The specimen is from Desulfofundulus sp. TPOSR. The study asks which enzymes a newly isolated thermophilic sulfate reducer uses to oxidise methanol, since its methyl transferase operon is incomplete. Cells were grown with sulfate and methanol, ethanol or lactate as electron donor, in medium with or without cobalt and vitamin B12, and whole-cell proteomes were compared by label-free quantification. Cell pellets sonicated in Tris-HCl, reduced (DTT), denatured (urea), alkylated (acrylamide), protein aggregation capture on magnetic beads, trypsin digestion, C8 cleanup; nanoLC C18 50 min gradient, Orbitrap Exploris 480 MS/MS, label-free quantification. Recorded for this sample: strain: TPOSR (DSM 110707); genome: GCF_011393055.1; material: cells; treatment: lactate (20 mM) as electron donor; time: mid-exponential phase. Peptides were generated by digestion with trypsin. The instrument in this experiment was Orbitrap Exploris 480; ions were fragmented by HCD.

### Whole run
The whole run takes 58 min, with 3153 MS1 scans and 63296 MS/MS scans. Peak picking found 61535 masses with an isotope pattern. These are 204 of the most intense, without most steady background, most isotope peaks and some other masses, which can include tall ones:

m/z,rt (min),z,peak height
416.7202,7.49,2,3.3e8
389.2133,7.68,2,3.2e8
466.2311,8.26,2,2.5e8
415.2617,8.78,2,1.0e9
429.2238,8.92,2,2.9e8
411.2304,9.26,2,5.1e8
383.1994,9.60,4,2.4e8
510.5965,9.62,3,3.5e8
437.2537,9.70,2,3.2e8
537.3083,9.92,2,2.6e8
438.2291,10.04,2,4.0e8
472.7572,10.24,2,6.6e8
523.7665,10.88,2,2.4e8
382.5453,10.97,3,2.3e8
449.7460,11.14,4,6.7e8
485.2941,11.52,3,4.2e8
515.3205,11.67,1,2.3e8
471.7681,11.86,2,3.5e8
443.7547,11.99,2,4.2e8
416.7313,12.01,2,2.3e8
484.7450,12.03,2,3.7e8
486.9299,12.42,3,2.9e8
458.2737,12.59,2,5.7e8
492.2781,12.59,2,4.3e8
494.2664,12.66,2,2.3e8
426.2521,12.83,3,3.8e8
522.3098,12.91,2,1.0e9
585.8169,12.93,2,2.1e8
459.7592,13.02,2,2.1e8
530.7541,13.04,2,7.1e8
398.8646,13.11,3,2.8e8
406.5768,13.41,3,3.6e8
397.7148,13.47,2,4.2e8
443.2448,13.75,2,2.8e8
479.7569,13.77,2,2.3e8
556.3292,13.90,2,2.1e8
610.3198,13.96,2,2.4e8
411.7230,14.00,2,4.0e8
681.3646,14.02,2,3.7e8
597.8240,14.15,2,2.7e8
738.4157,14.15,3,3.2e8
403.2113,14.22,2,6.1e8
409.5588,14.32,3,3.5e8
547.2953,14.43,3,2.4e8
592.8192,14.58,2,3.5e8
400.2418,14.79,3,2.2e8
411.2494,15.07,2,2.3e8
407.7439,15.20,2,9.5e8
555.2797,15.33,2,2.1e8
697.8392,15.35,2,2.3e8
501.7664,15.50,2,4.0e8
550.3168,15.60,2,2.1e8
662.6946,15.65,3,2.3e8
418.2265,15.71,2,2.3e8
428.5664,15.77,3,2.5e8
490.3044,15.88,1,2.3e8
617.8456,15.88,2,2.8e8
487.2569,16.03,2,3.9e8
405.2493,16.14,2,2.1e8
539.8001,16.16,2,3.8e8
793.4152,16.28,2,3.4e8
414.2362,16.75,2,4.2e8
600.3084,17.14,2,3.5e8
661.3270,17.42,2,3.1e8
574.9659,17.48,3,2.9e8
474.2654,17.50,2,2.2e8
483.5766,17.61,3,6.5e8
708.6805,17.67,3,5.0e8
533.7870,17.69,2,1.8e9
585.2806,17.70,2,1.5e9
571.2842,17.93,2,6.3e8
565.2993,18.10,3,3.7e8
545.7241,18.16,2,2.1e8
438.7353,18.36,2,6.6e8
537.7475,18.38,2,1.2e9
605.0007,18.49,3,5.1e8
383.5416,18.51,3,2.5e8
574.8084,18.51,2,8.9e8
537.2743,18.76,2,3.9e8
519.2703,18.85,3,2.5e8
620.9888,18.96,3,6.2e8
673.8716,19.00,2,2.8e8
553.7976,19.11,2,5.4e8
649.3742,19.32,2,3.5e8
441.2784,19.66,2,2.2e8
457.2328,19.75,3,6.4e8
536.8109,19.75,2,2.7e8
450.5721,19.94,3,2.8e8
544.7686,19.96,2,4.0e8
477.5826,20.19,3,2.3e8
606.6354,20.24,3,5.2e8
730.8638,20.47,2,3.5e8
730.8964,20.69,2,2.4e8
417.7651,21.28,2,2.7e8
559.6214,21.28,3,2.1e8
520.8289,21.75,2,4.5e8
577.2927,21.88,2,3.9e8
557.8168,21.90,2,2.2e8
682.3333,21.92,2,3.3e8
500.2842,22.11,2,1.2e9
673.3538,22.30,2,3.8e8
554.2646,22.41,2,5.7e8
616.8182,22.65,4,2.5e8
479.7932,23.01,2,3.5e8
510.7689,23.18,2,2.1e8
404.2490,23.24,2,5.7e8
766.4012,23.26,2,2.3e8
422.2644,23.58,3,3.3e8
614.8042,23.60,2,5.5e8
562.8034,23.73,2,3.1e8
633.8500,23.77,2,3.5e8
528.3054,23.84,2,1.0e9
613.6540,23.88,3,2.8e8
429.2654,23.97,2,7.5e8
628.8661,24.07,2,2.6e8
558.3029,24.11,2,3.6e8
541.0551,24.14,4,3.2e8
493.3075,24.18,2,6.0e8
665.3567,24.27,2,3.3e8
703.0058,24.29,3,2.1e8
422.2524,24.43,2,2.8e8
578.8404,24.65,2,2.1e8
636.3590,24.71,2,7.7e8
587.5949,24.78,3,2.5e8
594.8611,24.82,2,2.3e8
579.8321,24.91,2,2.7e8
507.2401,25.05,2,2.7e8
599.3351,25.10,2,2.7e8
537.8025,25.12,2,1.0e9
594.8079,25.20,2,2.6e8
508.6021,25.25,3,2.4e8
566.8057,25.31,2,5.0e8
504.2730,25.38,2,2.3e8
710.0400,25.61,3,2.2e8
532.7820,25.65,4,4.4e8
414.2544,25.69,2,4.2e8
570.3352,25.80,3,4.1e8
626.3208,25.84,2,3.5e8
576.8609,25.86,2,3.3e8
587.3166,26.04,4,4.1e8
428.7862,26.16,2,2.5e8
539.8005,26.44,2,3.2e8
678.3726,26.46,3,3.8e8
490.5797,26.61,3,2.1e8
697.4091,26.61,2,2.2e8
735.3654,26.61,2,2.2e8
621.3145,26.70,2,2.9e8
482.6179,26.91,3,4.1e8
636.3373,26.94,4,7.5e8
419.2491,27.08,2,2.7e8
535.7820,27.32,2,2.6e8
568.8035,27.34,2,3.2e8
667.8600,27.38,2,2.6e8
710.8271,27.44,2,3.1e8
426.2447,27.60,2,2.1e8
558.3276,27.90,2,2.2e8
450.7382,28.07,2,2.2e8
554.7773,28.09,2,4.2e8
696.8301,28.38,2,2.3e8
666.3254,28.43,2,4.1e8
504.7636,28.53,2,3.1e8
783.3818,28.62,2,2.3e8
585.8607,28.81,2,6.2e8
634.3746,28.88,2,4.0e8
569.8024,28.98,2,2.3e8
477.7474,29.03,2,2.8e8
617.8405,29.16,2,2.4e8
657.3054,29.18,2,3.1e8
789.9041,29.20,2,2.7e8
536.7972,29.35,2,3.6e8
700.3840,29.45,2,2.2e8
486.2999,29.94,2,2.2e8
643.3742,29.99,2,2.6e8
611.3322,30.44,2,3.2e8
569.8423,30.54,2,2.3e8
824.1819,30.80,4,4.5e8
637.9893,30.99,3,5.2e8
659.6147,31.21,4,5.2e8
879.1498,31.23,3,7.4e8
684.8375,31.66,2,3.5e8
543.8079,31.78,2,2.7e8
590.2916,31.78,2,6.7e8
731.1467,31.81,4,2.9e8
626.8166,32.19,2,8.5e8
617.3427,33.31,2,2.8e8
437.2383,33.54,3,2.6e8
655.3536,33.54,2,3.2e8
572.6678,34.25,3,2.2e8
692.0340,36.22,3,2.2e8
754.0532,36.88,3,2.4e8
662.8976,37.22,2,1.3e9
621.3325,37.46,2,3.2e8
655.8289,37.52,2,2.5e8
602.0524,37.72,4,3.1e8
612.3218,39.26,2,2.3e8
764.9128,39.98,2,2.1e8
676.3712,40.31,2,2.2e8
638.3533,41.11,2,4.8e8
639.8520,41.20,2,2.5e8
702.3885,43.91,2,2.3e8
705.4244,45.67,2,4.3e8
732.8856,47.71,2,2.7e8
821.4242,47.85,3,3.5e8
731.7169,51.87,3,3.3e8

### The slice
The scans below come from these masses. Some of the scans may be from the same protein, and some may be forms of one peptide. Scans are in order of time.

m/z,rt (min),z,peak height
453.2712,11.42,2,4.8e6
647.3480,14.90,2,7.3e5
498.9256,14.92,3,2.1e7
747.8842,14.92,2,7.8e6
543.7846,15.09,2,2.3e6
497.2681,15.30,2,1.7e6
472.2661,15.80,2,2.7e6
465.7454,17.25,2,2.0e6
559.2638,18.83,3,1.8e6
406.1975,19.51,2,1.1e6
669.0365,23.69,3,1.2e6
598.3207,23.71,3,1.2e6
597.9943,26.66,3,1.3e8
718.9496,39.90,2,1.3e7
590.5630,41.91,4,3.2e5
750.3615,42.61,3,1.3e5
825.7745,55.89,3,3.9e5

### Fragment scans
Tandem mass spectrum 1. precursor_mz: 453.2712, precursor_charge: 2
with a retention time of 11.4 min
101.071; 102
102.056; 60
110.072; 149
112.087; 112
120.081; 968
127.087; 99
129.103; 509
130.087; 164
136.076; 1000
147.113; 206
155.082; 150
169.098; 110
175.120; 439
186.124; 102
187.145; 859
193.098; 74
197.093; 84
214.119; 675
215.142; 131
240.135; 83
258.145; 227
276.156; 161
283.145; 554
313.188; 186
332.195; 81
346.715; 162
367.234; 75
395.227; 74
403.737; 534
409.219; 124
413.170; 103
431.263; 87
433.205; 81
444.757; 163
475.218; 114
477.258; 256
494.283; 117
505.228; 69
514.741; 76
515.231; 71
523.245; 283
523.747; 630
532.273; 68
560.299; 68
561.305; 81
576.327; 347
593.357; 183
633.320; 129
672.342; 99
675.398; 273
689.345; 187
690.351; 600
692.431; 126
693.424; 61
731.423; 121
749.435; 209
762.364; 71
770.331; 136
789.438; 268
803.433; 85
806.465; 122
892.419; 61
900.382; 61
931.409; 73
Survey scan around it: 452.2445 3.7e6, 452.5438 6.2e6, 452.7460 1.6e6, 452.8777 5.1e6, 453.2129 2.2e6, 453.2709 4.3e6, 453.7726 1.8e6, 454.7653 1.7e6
Proposed sequence: VNVVYRR (85%)
Source protein: Ribosome hibernation promoting factor (hpf, A0A1M6BYM2, Desulfofundulus thermosubterraneus)
Peak identities:
mz,ion
175.120,y1
494.283,y3
593.357,y4
346.715,y5(2+)
806.465,y6
403.737,y6(2+)
214.119,b2
313.188,b3
731.423,b6
477.258,y3-17
576.327,y4-17
675.398,y5-17
789.438,y6-17
197.093,b2-17
395.227,b4-17
186.124,a2
444.757,precursor-17(2+)
112.087,immonium R-17
136.076,immonium Y

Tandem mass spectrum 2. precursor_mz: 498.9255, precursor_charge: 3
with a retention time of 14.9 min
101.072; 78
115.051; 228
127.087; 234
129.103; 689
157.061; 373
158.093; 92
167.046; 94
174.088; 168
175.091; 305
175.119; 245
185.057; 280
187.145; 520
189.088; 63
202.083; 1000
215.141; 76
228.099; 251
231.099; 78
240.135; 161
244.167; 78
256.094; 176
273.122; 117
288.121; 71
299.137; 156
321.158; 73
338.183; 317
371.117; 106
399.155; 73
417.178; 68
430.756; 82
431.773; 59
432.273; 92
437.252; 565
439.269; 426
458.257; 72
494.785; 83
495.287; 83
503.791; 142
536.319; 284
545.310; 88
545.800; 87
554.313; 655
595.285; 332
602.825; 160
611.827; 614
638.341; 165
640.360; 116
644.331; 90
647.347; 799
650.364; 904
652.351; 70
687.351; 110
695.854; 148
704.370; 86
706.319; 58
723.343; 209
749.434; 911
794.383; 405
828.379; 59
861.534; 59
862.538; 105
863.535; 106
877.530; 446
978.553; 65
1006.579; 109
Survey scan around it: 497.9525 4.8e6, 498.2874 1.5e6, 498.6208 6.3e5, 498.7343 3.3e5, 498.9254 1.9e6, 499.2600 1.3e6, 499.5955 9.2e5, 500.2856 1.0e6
Proposed sequence: SNADTEKVNVVYR (99%)
Source protein: Ribosome hibernation promoting factor (hpf, A0A1M6BYM2, Desulfofundulus thermosubterraneus)
Peak identities:
mz,ion
175.119,y1
338.183,y2
437.252,y3
536.319,y4
650.364,y5
749.434,y6
877.530,y7
439.269,y7(2+)
1006.579,y8
503.791,y8(2+)
554.313,y9(2+)
611.827,y10(2+)
647.347,y11(2+)
704.370,y12(2+)
202.083,b2
273.122,b3
158.093,y1-17
321.158,y2-17
430.756,y7-17(2+)
494.785,y8-18(2+)
545.310,y9-18(2+)
545.800,y9-17(2+)
602.825,y10-18(2+)
638.341,y11-18(2+)
695.854,y12-17(2+)
185.057,b2-17
256.094,b3-17
371.117,b4-17
828.379,b8-17
174.088,a2
231.099,int(TE)
288.121,int(ADT)
495.287,y8-18(2+) isotope

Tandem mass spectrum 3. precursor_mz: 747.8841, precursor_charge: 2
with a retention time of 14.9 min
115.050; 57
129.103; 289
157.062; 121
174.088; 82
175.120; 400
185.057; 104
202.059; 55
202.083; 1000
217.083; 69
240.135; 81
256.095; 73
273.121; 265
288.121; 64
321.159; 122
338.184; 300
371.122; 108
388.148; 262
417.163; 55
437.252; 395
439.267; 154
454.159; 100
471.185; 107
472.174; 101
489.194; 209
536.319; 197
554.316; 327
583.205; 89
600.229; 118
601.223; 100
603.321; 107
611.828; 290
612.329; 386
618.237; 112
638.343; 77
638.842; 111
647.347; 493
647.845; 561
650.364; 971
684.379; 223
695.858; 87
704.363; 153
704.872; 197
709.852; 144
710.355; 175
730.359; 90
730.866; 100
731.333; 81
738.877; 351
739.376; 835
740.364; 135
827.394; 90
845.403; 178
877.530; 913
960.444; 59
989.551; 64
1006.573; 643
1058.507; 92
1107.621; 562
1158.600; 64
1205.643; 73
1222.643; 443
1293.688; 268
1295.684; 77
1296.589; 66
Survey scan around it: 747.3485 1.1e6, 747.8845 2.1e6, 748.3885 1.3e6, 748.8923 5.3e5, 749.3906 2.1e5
The same neutral mass as scan 2, at another charge and at about the same time. Recurring here: scan 2's y5, y7, y7(2+), y8, y9(2+), y10(2+), y11(2+) and y12(2+).
Proposed sequence: SNADTEKVNVVYR (99%)
Source protein: Ribosome hibernation promoting factor (hpf, A0A1M6BYM2, Desulfofundulus thermosubterraneus)
Peak identities:
mz,ion
175.120,y1
338.184,y2
437.252,y3
536.319,y4
650.364,y5
877.530,y7
439.267,y7(2+)
1006.573,y8
1107.621,y9
554.316,y9(2+)
1222.643,y10
611.828,y10(2+)
1293.688,y11
647.347,y11(2+)
704.363,y12(2+)
202.083,b2
273.121,b3
388.148,b4
489.194,b5
618.237,b6
845.403,b8
1058.507,b10
321.159,y2-17
989.551,y8-17
638.343,y11-18(2+)
695.858,y12-17(2+)
185.057,b2-17
256.095,b3-17
371.122,b4-17
471.185,b5-18
472.174,b5-17
600.229,b6-18
827.394,b8-18
174.088,a2
738.877,precursor-18(2+)
739.376,precursor-17(2+)
217.083,int(DT)
288.121,int(ADT)
417.163,int(ADTE)
612.329,y10(2+) isotope
638.842,y11-18(2+) isotope
647.845,y11(2+) isotope

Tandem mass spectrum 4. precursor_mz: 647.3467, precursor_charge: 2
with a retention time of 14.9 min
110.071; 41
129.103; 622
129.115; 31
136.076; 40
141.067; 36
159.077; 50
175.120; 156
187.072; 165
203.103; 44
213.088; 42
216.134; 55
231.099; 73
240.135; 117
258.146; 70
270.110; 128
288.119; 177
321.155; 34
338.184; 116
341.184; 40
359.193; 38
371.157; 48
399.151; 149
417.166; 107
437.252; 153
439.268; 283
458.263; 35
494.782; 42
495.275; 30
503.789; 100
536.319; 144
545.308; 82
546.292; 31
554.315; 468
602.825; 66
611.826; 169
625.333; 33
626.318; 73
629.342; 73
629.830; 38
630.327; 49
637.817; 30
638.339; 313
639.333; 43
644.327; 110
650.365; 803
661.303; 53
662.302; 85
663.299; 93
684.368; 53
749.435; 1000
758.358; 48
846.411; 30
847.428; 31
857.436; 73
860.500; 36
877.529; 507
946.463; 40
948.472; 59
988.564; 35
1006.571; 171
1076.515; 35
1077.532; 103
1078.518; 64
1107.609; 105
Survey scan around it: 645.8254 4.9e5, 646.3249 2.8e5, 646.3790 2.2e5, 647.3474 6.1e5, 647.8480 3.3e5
Relative to scan 3, this peptide measures about 201.07 Da lighter. The two peak together, so the shorter may have broken off the longer in the ion source. The peaks in common include scan 3's y4, y5, y7, y7(2+), y8, y9, y9(2+) and y10(2+). Moved by the same mass: scan 3's b4 to 187.072 (b2 here), b5 to 288.119 (b3 here), b6 to 417.166 (b4 here), b8 to 644.327 (b6 here), b10 to 857.436 (b8 here).
Proposed sequence: ADTEKVNVVYR (99%)
Source protein: Ribosome hibernation promoting factor (hpf, A0A1M6BYM2, Desulfofundulus thermosubterraneus)
Peak identities:
mz,ion
175.120,y1
338.184,y2
437.252,y3
536.319,y4
650.365,y5
749.435,y6
877.529,y7
439.268,y7(2+)
1006.571,y8
503.789,y8(2+)
1107.609,y9
554.315,y9(2+)
611.826,y10(2+)
187.072,b2
288.119,b3
417.166,b4
644.327,b6
857.436,b8
321.155,y2-17
860.500,y7-17
988.564,y8-18
494.782,y8-18(2+)
495.275,y8-17(2+)
545.308,y9-18(2+)
602.825,y10-18(2+)
270.110,b3-18
399.151,b4-18
626.318,b6-18
159.077,a2
638.339,precursor-18(2+)
203.103,int(TE-28)
213.088,int(TE-18)
231.099,int(TE)
240.135,int(EK-18)
258.146,int(EK)
341.184,int(TEK-18)
359.193,int(TEK)
458.263,int(TEKV)
129.115,immonium R
136.076,immonium Y

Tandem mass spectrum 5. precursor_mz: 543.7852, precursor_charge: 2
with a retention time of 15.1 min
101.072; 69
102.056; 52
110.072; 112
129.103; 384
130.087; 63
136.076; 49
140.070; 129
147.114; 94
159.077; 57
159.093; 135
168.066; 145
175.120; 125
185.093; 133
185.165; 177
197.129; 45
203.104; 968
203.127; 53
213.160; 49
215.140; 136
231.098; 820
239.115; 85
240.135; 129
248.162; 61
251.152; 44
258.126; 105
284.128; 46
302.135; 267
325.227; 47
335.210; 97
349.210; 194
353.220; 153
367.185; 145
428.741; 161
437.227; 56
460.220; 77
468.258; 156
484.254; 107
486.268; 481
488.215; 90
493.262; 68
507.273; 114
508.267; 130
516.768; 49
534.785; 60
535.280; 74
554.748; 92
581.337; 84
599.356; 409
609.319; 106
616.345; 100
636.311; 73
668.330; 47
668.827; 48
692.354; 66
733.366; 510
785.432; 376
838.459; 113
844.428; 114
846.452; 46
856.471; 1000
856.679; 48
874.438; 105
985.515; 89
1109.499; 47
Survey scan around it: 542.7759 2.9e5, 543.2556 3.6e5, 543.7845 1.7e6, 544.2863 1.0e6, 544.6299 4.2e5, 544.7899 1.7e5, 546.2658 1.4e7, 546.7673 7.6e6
Proposed sequence: TEAWIHTTK (99%)
Source protein: Fumarate reductase iron-sulfur subunit (SAMN02745219_01470, A0A1M6FHK2, Desulfofundulus thermosubterraneus)
Peak identities:
mz,ion
147.114,y1
248.162,y2
349.210,y3
486.268,y4
599.356,y5
785.432,y6
856.471,y7
428.741,y7(2+)
985.515,y8
493.262,y8(2+)
231.098,b2
302.135,b3
488.215,b4
129.103,y1-18
130.087,y1-17
468.258,y4-18
581.337,y5-18
838.459,y7-18
484.254,y8-18(2+)
284.128,b3-18
203.104,a2
460.220,a4
534.785,precursor-18(2+)
239.115,int(HT)
251.152,int(IH)
258.126,int(AW)
508.267,int(AWIH)
102.056,immonium E
110.072,immonium H
159.093,immonium W

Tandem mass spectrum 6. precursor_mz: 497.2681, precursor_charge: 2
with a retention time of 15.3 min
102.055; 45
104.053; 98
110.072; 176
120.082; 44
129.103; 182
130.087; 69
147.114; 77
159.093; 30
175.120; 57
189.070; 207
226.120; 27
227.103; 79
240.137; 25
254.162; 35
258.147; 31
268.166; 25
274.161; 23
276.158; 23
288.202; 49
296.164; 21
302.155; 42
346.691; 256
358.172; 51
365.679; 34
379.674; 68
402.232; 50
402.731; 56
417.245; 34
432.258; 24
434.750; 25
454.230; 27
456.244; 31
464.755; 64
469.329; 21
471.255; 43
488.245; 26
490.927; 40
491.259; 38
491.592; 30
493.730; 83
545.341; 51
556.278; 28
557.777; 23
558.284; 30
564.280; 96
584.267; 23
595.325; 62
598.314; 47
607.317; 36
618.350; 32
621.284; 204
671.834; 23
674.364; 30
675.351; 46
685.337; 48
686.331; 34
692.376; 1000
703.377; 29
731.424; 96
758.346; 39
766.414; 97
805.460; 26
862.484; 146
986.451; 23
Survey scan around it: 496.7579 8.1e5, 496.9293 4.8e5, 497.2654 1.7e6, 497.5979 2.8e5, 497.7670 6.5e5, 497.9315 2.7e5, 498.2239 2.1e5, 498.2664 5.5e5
Proposed sequence: MGIPYREK (90%)
Source protein: Putative iron-only hydrogenase system regulator (SAMN02745219_02202, A0A1M6I577, Desulfofundulus thermosubterraneus)
Peak identities:
mz,ion
147.114,y1
276.158,y2
432.258,y3
595.325,y4
692.376,y5
346.691,y5(2+)
805.460,y6
862.484,y7
189.070,b2
302.155,b3
129.103,y1-18
130.087,y1-17
258.147,y2-18
674.364,y5-18
675.351,y5-17
274.161,a3
268.166,int(GIP)
102.055,immonium E
104.053,immonium M
Probably co-isolated: RAMFDHLDKVEK, 3+, precursor 496.93. Ions: y5 618.350, b5 621.284, b6 758.346, b8 986.451

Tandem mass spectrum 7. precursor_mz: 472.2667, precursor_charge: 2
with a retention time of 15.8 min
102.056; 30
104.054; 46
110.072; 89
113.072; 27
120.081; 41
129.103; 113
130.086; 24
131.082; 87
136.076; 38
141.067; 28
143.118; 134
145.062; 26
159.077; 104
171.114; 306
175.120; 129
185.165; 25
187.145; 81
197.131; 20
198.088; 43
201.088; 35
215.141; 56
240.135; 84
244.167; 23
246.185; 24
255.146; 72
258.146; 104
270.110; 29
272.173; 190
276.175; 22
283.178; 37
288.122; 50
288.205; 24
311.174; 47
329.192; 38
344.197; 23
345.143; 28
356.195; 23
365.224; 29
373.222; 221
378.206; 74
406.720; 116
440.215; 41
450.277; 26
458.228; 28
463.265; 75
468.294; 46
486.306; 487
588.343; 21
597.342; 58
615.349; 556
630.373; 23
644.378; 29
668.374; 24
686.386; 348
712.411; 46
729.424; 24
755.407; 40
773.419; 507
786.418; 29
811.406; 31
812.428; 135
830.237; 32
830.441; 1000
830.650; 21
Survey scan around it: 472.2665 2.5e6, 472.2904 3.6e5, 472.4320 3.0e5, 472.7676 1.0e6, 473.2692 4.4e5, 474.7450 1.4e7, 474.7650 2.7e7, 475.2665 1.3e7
Proposed sequence: LGSAELTPR (99%)
Source protein: Chemotaxis protein MotB (SAMN02745219_02753, A0A1M6K0Y9, Desulfofundulus thermosubterraneus)
Peak identities:
mz,ion
175.120,y1
272.173,y2
373.222,y3
486.306,y4
615.349,y5
686.386,y6
773.419,y7
830.441,y8
171.114,b2
258.146,b3
458.228,b5
255.146,y2-17
356.195,y3-17
468.294,y4-18
597.342,y5-18
668.374,y6-18
755.407,y7-18
378.206,y7-18(2+)
812.428,y8-18
406.720,y8-18(2+)
240.135,b3-18
311.174,b4-18
440.215,b5-18
143.118,a2
463.265,precursor-18(2+)
131.082,int(SA-28)
141.067,int(SA-18)
145.062,int(GS)
159.077,int(SA)
187.145,int(LT-28)
197.131,int(LT-18)
201.088,int(AE)
215.141,int(LT)
270.110,int(SAE-18)
288.122,int(SAE)
345.143,int(GSAE)
102.056,immonium E

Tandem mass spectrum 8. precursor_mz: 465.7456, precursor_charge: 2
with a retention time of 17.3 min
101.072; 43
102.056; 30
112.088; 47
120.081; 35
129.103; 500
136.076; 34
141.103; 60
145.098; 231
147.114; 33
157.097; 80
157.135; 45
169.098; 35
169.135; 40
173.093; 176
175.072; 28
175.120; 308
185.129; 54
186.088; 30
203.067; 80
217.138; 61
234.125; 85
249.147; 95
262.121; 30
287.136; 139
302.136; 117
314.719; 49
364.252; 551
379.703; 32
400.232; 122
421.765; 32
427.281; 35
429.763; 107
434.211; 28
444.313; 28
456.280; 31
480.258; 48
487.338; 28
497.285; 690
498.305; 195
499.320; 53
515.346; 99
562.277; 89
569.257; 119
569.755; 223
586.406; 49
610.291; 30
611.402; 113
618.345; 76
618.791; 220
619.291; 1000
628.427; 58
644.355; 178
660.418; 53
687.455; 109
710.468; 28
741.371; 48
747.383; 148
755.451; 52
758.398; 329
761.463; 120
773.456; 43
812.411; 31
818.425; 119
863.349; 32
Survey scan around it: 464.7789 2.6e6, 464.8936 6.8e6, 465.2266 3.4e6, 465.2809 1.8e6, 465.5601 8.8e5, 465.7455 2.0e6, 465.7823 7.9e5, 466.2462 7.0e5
Proposed sequence: TANFPPQR (99%)
Source protein: Chemotaxis protein MotB (SAMN02745219_02753, A0A1M6K0Y9, Desulfofundulus thermosubterraneus)
Peak identities:
mz,ion
175.120,y1
400.232,y3
497.285,y4
249.147,y4(2+)
644.355,y5
758.398,y6
379.703,y6(2+)
173.093,b2
287.136,b3
480.258,y4-17
741.371,y6-17
812.411,y7-17
145.098,a2
101.072,immonium Q
112.088,immonium R-17
120.081,immonium F

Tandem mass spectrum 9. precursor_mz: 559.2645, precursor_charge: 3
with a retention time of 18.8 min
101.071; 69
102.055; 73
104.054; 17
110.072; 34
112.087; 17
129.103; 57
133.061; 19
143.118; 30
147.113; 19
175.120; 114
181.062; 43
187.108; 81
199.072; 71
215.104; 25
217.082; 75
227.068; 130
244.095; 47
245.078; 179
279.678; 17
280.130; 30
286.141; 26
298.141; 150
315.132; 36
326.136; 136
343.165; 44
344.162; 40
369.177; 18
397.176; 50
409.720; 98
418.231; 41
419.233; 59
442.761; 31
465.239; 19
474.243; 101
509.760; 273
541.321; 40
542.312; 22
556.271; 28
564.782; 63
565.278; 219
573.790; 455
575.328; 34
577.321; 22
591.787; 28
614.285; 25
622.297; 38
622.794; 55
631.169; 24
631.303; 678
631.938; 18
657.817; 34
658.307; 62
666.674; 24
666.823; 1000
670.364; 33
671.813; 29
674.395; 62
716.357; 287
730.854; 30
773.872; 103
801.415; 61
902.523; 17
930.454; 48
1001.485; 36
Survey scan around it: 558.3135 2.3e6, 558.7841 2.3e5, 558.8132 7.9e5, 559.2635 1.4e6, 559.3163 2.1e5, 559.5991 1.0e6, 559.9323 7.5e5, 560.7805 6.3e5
Proposed sequence: EDVADQAEMENIRR (99%)
Source protein: Chemotaxis protein MotB (SAMN02745219_02753, A0A1M6K0Y9, Desulfofundulus thermosubterraneus)
Peak identities:
mz,ion
175.120,y1
279.678,y4(2+)
409.720,y6(2+)
474.243,y7(2+)
509.760,y8(2+)
573.790,y9(2+)
631.303,y10(2+)
666.823,y11(2+)
716.357,y12(2+)
773.872,y13(2+)
245.078,b2
541.321,y4-17
670.364,y5-17
801.415,y6-17
930.454,y7-17
465.239,y7-18(2+)
1001.485,y8-17
564.782,y9-18(2+)
565.278,y9-17(2+)
622.297,y10-18(2+)
622.794,y10-17(2+)
657.817,y11-18(2+)
658.307,y11-17(2+)
227.068,b2-18
326.136,b3-18
397.176,b4-18
102.055,a1
217.082,a2
187.108,int(DV-28)
215.104,int(DV)
244.095,int(DQ)
286.141,int(DVA)
315.132,int(ADQ)
101.071,immonium Q
104.054,immonium M
112.087,immonium R-17

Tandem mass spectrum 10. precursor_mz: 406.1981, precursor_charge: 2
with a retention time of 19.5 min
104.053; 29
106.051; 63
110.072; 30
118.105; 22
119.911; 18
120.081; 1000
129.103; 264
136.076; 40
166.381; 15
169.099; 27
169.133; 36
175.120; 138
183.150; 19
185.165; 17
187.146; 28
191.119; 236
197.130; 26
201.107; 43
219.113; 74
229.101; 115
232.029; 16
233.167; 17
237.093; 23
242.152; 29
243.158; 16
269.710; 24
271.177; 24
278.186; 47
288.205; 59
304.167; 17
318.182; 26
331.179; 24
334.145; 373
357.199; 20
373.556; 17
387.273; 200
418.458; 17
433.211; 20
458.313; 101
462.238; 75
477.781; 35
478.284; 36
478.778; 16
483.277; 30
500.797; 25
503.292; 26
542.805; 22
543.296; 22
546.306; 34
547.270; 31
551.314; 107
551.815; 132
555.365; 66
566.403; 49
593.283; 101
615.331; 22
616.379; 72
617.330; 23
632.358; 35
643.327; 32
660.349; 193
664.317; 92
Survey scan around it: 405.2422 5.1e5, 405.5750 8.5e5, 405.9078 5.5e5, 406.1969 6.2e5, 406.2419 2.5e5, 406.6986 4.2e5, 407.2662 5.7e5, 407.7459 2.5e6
Proposed sequence: FAMKPMS (99%)
Source protein: Ribosome hibernation promoting factor (hpf, A0A1M6BYM2, Desulfofundulus thermosubterraneus)
Peak identities:
mz,ion
106.051,y1
237.093,y2
334.145,y3
462.238,y4
593.283,y5
664.317,y6
219.113,b2
191.119,a2
201.107,int(PM-28)
229.101,int(PM)
331.179,int(AMK)
357.199,int(MKP)
104.053,immonium M
120.081,immonium F

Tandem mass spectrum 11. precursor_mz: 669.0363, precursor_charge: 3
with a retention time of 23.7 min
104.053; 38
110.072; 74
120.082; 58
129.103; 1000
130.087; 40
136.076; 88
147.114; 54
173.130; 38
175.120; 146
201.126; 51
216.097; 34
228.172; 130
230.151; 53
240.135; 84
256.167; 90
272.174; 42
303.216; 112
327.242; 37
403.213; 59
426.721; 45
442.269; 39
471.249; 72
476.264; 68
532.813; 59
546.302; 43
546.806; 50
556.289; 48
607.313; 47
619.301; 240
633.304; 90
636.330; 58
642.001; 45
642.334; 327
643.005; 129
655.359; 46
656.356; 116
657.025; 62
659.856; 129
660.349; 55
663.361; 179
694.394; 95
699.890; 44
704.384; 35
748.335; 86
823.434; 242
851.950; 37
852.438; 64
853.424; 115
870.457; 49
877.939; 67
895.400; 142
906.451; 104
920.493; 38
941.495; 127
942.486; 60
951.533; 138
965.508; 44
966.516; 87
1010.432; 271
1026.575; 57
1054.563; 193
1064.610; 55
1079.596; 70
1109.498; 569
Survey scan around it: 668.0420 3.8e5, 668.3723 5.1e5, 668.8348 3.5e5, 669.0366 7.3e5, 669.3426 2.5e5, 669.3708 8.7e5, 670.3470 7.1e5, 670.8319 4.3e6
Proposed sequence: GRNVEVTNALKEYVEKR (99%)
Source protein: Ribosome hibernation promoting factor (hpf, A0A1M6BYM2, Desulfofundulus thermosubterraneus)
Peak identities:
mz,ion
175.120,y1
303.216,y2
694.394,y5
823.434,y6
951.533,y7
476.264,y7(2+)
1064.610,y8
532.813,y8(2+)
556.289,b5
655.359,b6
870.457,b8
941.495,b9
471.249,b9(2+)
1054.563,b10
656.356,b12(2+)
851.950,b15(2+)
403.213,y6-18(2+)
852.438,b8-18
853.424,b8-17
426.721,b8-18(2+)
1026.575,a10
663.361,precursor-17(3+)
136.076,immonium Y
Probably co-isolated: VKVDFDTEMPR, 2+, precursor 668.84. Ions: b2 228.172, y2 272.174, b3 327.242, b4 442.269, y5 633.304, y6 748.335, y7 895.400, y8 1010.432, y9 1109.498

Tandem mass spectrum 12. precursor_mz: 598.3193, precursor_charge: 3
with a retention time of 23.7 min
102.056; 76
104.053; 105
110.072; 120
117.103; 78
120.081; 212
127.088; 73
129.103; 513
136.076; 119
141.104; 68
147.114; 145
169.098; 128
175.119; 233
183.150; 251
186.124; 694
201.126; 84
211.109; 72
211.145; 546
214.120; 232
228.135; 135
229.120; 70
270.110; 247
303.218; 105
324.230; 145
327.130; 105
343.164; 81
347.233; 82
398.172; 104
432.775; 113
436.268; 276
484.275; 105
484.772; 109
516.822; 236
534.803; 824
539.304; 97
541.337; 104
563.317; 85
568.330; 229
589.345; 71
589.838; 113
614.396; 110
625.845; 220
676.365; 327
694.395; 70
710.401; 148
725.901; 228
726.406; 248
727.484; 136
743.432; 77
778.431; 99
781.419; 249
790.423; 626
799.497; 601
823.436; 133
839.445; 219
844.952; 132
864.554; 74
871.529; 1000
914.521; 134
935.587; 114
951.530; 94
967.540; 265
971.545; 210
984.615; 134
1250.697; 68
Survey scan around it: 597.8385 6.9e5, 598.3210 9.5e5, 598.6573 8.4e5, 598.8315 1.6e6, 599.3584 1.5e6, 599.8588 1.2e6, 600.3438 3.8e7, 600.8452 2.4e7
Relative to scan 11, this peptide measures about 212.15 Da lighter. Recurring here: scan 11's y1, y2, y5, y6 and y7.
Proposed sequence: NVEVTN[Deamidated]ALKEYVEKR (99%)
Source protein: Ribosome hibernation promoting factor (hpf, A0A1M6BYM2, Desulfofundulus thermosubterraneus)
Peak identities:
mz,ion
175.119,y1
303.218,y2
694.395,y5
823.436,y6
951.530,y7
568.330,y9(2+)
625.845,y10(2+)
676.365,y11(2+)
725.901,y12(2+)
790.423,y13(2+)
214.120,b2
343.164,b3
781.419,y13-18(2+)
186.124,a2
102.056,immonium E
136.076,immonium Y
726.406,y12(2+) isotope

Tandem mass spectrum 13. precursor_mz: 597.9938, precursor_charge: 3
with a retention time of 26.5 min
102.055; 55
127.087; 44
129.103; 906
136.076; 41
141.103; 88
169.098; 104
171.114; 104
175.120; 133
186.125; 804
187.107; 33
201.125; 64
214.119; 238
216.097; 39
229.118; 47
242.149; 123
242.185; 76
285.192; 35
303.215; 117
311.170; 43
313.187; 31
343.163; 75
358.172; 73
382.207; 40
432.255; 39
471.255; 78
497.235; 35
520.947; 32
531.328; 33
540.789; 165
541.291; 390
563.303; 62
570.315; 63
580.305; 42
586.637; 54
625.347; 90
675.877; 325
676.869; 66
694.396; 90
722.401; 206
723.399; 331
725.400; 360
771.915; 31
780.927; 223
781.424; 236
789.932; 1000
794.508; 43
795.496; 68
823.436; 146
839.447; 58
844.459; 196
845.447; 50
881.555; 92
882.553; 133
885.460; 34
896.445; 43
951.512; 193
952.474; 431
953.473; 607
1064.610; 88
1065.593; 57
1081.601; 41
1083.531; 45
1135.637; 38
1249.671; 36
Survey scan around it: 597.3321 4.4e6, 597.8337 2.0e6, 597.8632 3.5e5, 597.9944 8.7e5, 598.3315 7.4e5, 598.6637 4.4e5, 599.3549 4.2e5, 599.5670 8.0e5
Against scan 12, this peptide measures about 0.98 Da lighter. The peaks in common include that scan's b2, b3, y1, y2, y5, y6 and y7. Shifted by that mass, divided by the ion's charge: scan 12's y10(2+) to 625.347, y11(2+) to 675.877, y12(2+) to 725.400, y13(2+) to 789.932.
Proposed sequence: NVEVTNALKEYVEKR (99%)
Source protein: Ribosome hibernation promoting factor (hpf, A0A1M6BYM2, Desulfofundulus thermosubterraneus)
Peak identities:
mz,ion
175.120,y1
303.215,y2
432.255,y3
531.328,y4
694.396,y5
823.436,y6
951.512,y7
1064.610,y8
1135.637,y9
1249.671,y10
625.347,y10(2+)
675.877,y11(2+)
725.400,y12(2+)
789.932,y13(2+)
214.119,b2
343.163,b3
780.927,y13-18(2+)
781.424,y13-17(2+)
540.789,b10-18(2+)
186.125,a2
201.125,int(VT)
216.097,int(TN)
229.118,int(VE)
242.185,int(LK)
102.055,immonium E
136.076,immonium Y

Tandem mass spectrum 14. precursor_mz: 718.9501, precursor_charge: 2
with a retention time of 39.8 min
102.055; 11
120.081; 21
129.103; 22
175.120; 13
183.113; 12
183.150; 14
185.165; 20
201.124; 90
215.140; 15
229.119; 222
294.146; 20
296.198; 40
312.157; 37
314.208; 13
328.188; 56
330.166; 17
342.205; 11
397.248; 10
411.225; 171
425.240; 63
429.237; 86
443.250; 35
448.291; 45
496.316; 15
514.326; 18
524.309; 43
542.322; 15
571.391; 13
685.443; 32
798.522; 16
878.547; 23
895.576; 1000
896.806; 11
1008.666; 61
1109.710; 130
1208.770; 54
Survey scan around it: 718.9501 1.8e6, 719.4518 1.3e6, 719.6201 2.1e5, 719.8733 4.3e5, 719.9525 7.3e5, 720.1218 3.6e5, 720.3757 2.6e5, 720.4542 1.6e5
Proposed sequence: VEVTIPINGIILR (70%); alternatively VEVTIPLNGIILR (30%)
Mass alone cannot separate the I and L versions.
Source protein: Ribosome hibernation promoting factor (hpf, A0A1M6BYM2, Desulfofundulus thermosubterraneus)
Peak identities for the first candidate:
mz,ion
175.120,y1
571.391,y5
685.443,y6
798.522,y7
895.576,y8
448.291,y8(2+)
1008.666,y9
1109.710,y10
1208.770,y11
229.119,b2
328.188,b3
429.237,b4
542.322,b5
878.547,y8-17
496.316,y9-17(2+)
411.225,b4-18
524.309,b5-18
201.124,a2
514.326,a5
215.140,int(TI)
296.198,int(VTI-18)
312.157,int(EVT-18)
314.208,int(VTI)
330.166,int(EVT)
443.250,int(EVTI)
102.055,immonium E

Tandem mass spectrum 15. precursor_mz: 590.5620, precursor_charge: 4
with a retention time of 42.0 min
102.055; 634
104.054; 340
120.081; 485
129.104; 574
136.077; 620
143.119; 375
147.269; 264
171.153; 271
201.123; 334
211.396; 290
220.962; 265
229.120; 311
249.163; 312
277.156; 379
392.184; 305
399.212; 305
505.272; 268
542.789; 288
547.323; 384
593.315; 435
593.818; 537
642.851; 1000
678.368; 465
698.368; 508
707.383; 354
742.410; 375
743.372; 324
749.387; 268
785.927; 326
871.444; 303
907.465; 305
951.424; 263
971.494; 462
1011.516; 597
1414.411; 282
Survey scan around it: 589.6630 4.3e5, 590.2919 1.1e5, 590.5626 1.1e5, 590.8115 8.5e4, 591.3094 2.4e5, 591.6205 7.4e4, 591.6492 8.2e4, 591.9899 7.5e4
Proposed sequence: YLDLIEEAQVTLTVEKDSHR (99%)
Source protein: Ribosome hibernation promoting factor (hpf, A0A1M6BYM2, Desulfofundulus thermosubterraneus)
Peak identities:
mz,ion
399.212,y3
971.494,y8
542.789,y9(2+)
593.315,y10(2+)
642.851,y11(2+)
871.444,y15(2+)
277.156,b2
392.184,b3
505.272,b4
698.368,y12-17(2+)
249.163,a2
201.123,int(VT)
229.120,int(LD)
102.055,immonium E
136.077,immonium Y
593.818,y10(2+) isotope

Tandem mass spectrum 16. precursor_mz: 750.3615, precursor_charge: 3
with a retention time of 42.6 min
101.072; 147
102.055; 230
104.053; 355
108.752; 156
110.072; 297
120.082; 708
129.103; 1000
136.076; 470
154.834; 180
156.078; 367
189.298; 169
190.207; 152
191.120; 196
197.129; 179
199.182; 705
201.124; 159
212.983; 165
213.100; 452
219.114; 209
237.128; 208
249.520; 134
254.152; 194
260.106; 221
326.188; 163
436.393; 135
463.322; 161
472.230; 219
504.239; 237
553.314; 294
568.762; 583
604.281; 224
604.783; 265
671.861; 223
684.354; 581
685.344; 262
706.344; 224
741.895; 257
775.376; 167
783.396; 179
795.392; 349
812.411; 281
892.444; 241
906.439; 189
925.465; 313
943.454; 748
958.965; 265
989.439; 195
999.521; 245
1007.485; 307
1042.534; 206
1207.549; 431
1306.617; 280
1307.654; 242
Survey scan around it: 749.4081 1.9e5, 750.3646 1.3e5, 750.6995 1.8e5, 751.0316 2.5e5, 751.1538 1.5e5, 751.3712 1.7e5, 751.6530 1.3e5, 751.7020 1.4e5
Proposed sequence: FAMKPMSVDEAVMQMNLLGH (99%)
Source protein: Ribosome hibernation promoting factor (hpf, A0A1M6BYM2, Desulfofundulus thermosubterraneus)
Peak identities:
mz,ion
156.078,y1
213.100,y2
553.314,y5
684.354,y6
812.411,y7
943.454,y8
472.230,y8(2+)
219.114,b2
706.344,b6
892.444,b8
504.239,b9(2+)
568.762,b10(2+)
1207.549,b11
604.281,b11(2+)
1306.617,b12
795.392,y7-17
191.120,a2
260.106,int(MQ)
101.072,immonium Q
102.055,immonium E
104.053,immonium M
110.072,immonium H
120.082,immonium F
604.783,b11(2+) isotope

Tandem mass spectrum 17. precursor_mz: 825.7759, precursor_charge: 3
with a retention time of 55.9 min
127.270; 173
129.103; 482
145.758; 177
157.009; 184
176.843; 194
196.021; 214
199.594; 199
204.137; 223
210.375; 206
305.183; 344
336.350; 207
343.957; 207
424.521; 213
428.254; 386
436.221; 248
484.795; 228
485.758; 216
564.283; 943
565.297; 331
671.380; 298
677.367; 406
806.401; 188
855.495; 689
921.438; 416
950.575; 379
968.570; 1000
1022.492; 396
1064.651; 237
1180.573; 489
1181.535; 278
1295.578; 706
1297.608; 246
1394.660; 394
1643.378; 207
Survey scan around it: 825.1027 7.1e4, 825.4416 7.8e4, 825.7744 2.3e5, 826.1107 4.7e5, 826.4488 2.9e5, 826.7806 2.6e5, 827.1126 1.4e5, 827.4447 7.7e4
Proposed sequence: EKNLSVIALIVDGTTDEIGAMTGK (99%)
Source protein: Putative iron-only hydrogenase system regulator (SAMN02745219_02202, A0A1M6I577, Desulfofundulus thermosubterraneus)
Peak identities:
mz,ion
204.137,y2
305.183,y3
436.221,y4
564.283,y6
677.367,y7
806.401,y8
921.438,y9
1022.492,y10
1180.573,y12
1295.578,y13
1394.660,y14
671.380,b6
855.495,b8
428.254,b8(2+)
968.570,b9
484.795,b9(2+)
129.103,y1-18
950.575,b9-18
1064.651,b10-17

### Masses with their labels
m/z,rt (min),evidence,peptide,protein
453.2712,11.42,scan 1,VNVVYRR,hpf
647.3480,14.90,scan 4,ADTEKVNVVYR,hpf
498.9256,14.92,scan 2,SNADTEKVNVVYR,hpf
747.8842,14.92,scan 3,SNADTEKVNVVYR,hpf
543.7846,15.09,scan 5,TEAWIHTTK,Fumarate reductase iron-sulfur subunit (A0A1M6FHK2)
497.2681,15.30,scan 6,MGIPYREK,Putative iron-only hydrogenase system regulator (A0A1M6I577)
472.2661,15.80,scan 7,LGSAELTPR,Chemotaxis protein MotB (A0A1M6K0Y9)
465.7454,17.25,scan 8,TANFPPQR,Chemotaxis protein MotB (A0A1M6K0Y9)
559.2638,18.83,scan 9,EDVADQAEMENIRR,Chemotaxis protein MotB (A0A1M6K0Y9)
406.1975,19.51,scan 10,FAMKPMS,hpf
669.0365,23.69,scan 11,GRNVEVTNALKEYVEKR,hpf
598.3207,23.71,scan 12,NVEVTN[Deamidated]ALKEYVEKR,hpf
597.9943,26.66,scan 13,NVEVTNALKEYVEKR,hpf
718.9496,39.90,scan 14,VEVTIPINGIILR (I or L uncertain),hpf
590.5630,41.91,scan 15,YLDLIEEAQVTLTVEKDSHR,hpf
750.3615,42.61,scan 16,FAMKPMSVDEAVMQMNLLGH,hpf
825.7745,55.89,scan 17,EKNLSVIALIVDGTTDEIGAMTGK,Putative iron-only hydrogenase system regulator (A0A1M6I577)

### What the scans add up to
- Scans 1, 2, 3, 4, 10, 11, 12, 13, 14, 15 and 16: 9 peptides of Ribosome hibernation promoting factor (hpf, A0A1M6BYM2, Desulfofundulus thermosubterraneus). These scans cover residues 7-23, 30-62, 123-142 and 148-161 of its 173 residues.
- Scans 6 and 17: 2 peptides of Putative iron-only hydrogenase system regulator (SAMN02745219_02202, A0A1M6I577, Desulfofundulus thermosubterraneus). These scans cover residues 37-66 of its 83 residues.
- Scans 7, 8 and 9: 3 peptides of Chemotaxis protein MotB (SAMN02745219_02753, A0A1M6K0Y9, Desulfofundulus thermosubterraneus). These scans cover residues 99-112, 148-156 and 212-219 of its 269 residues.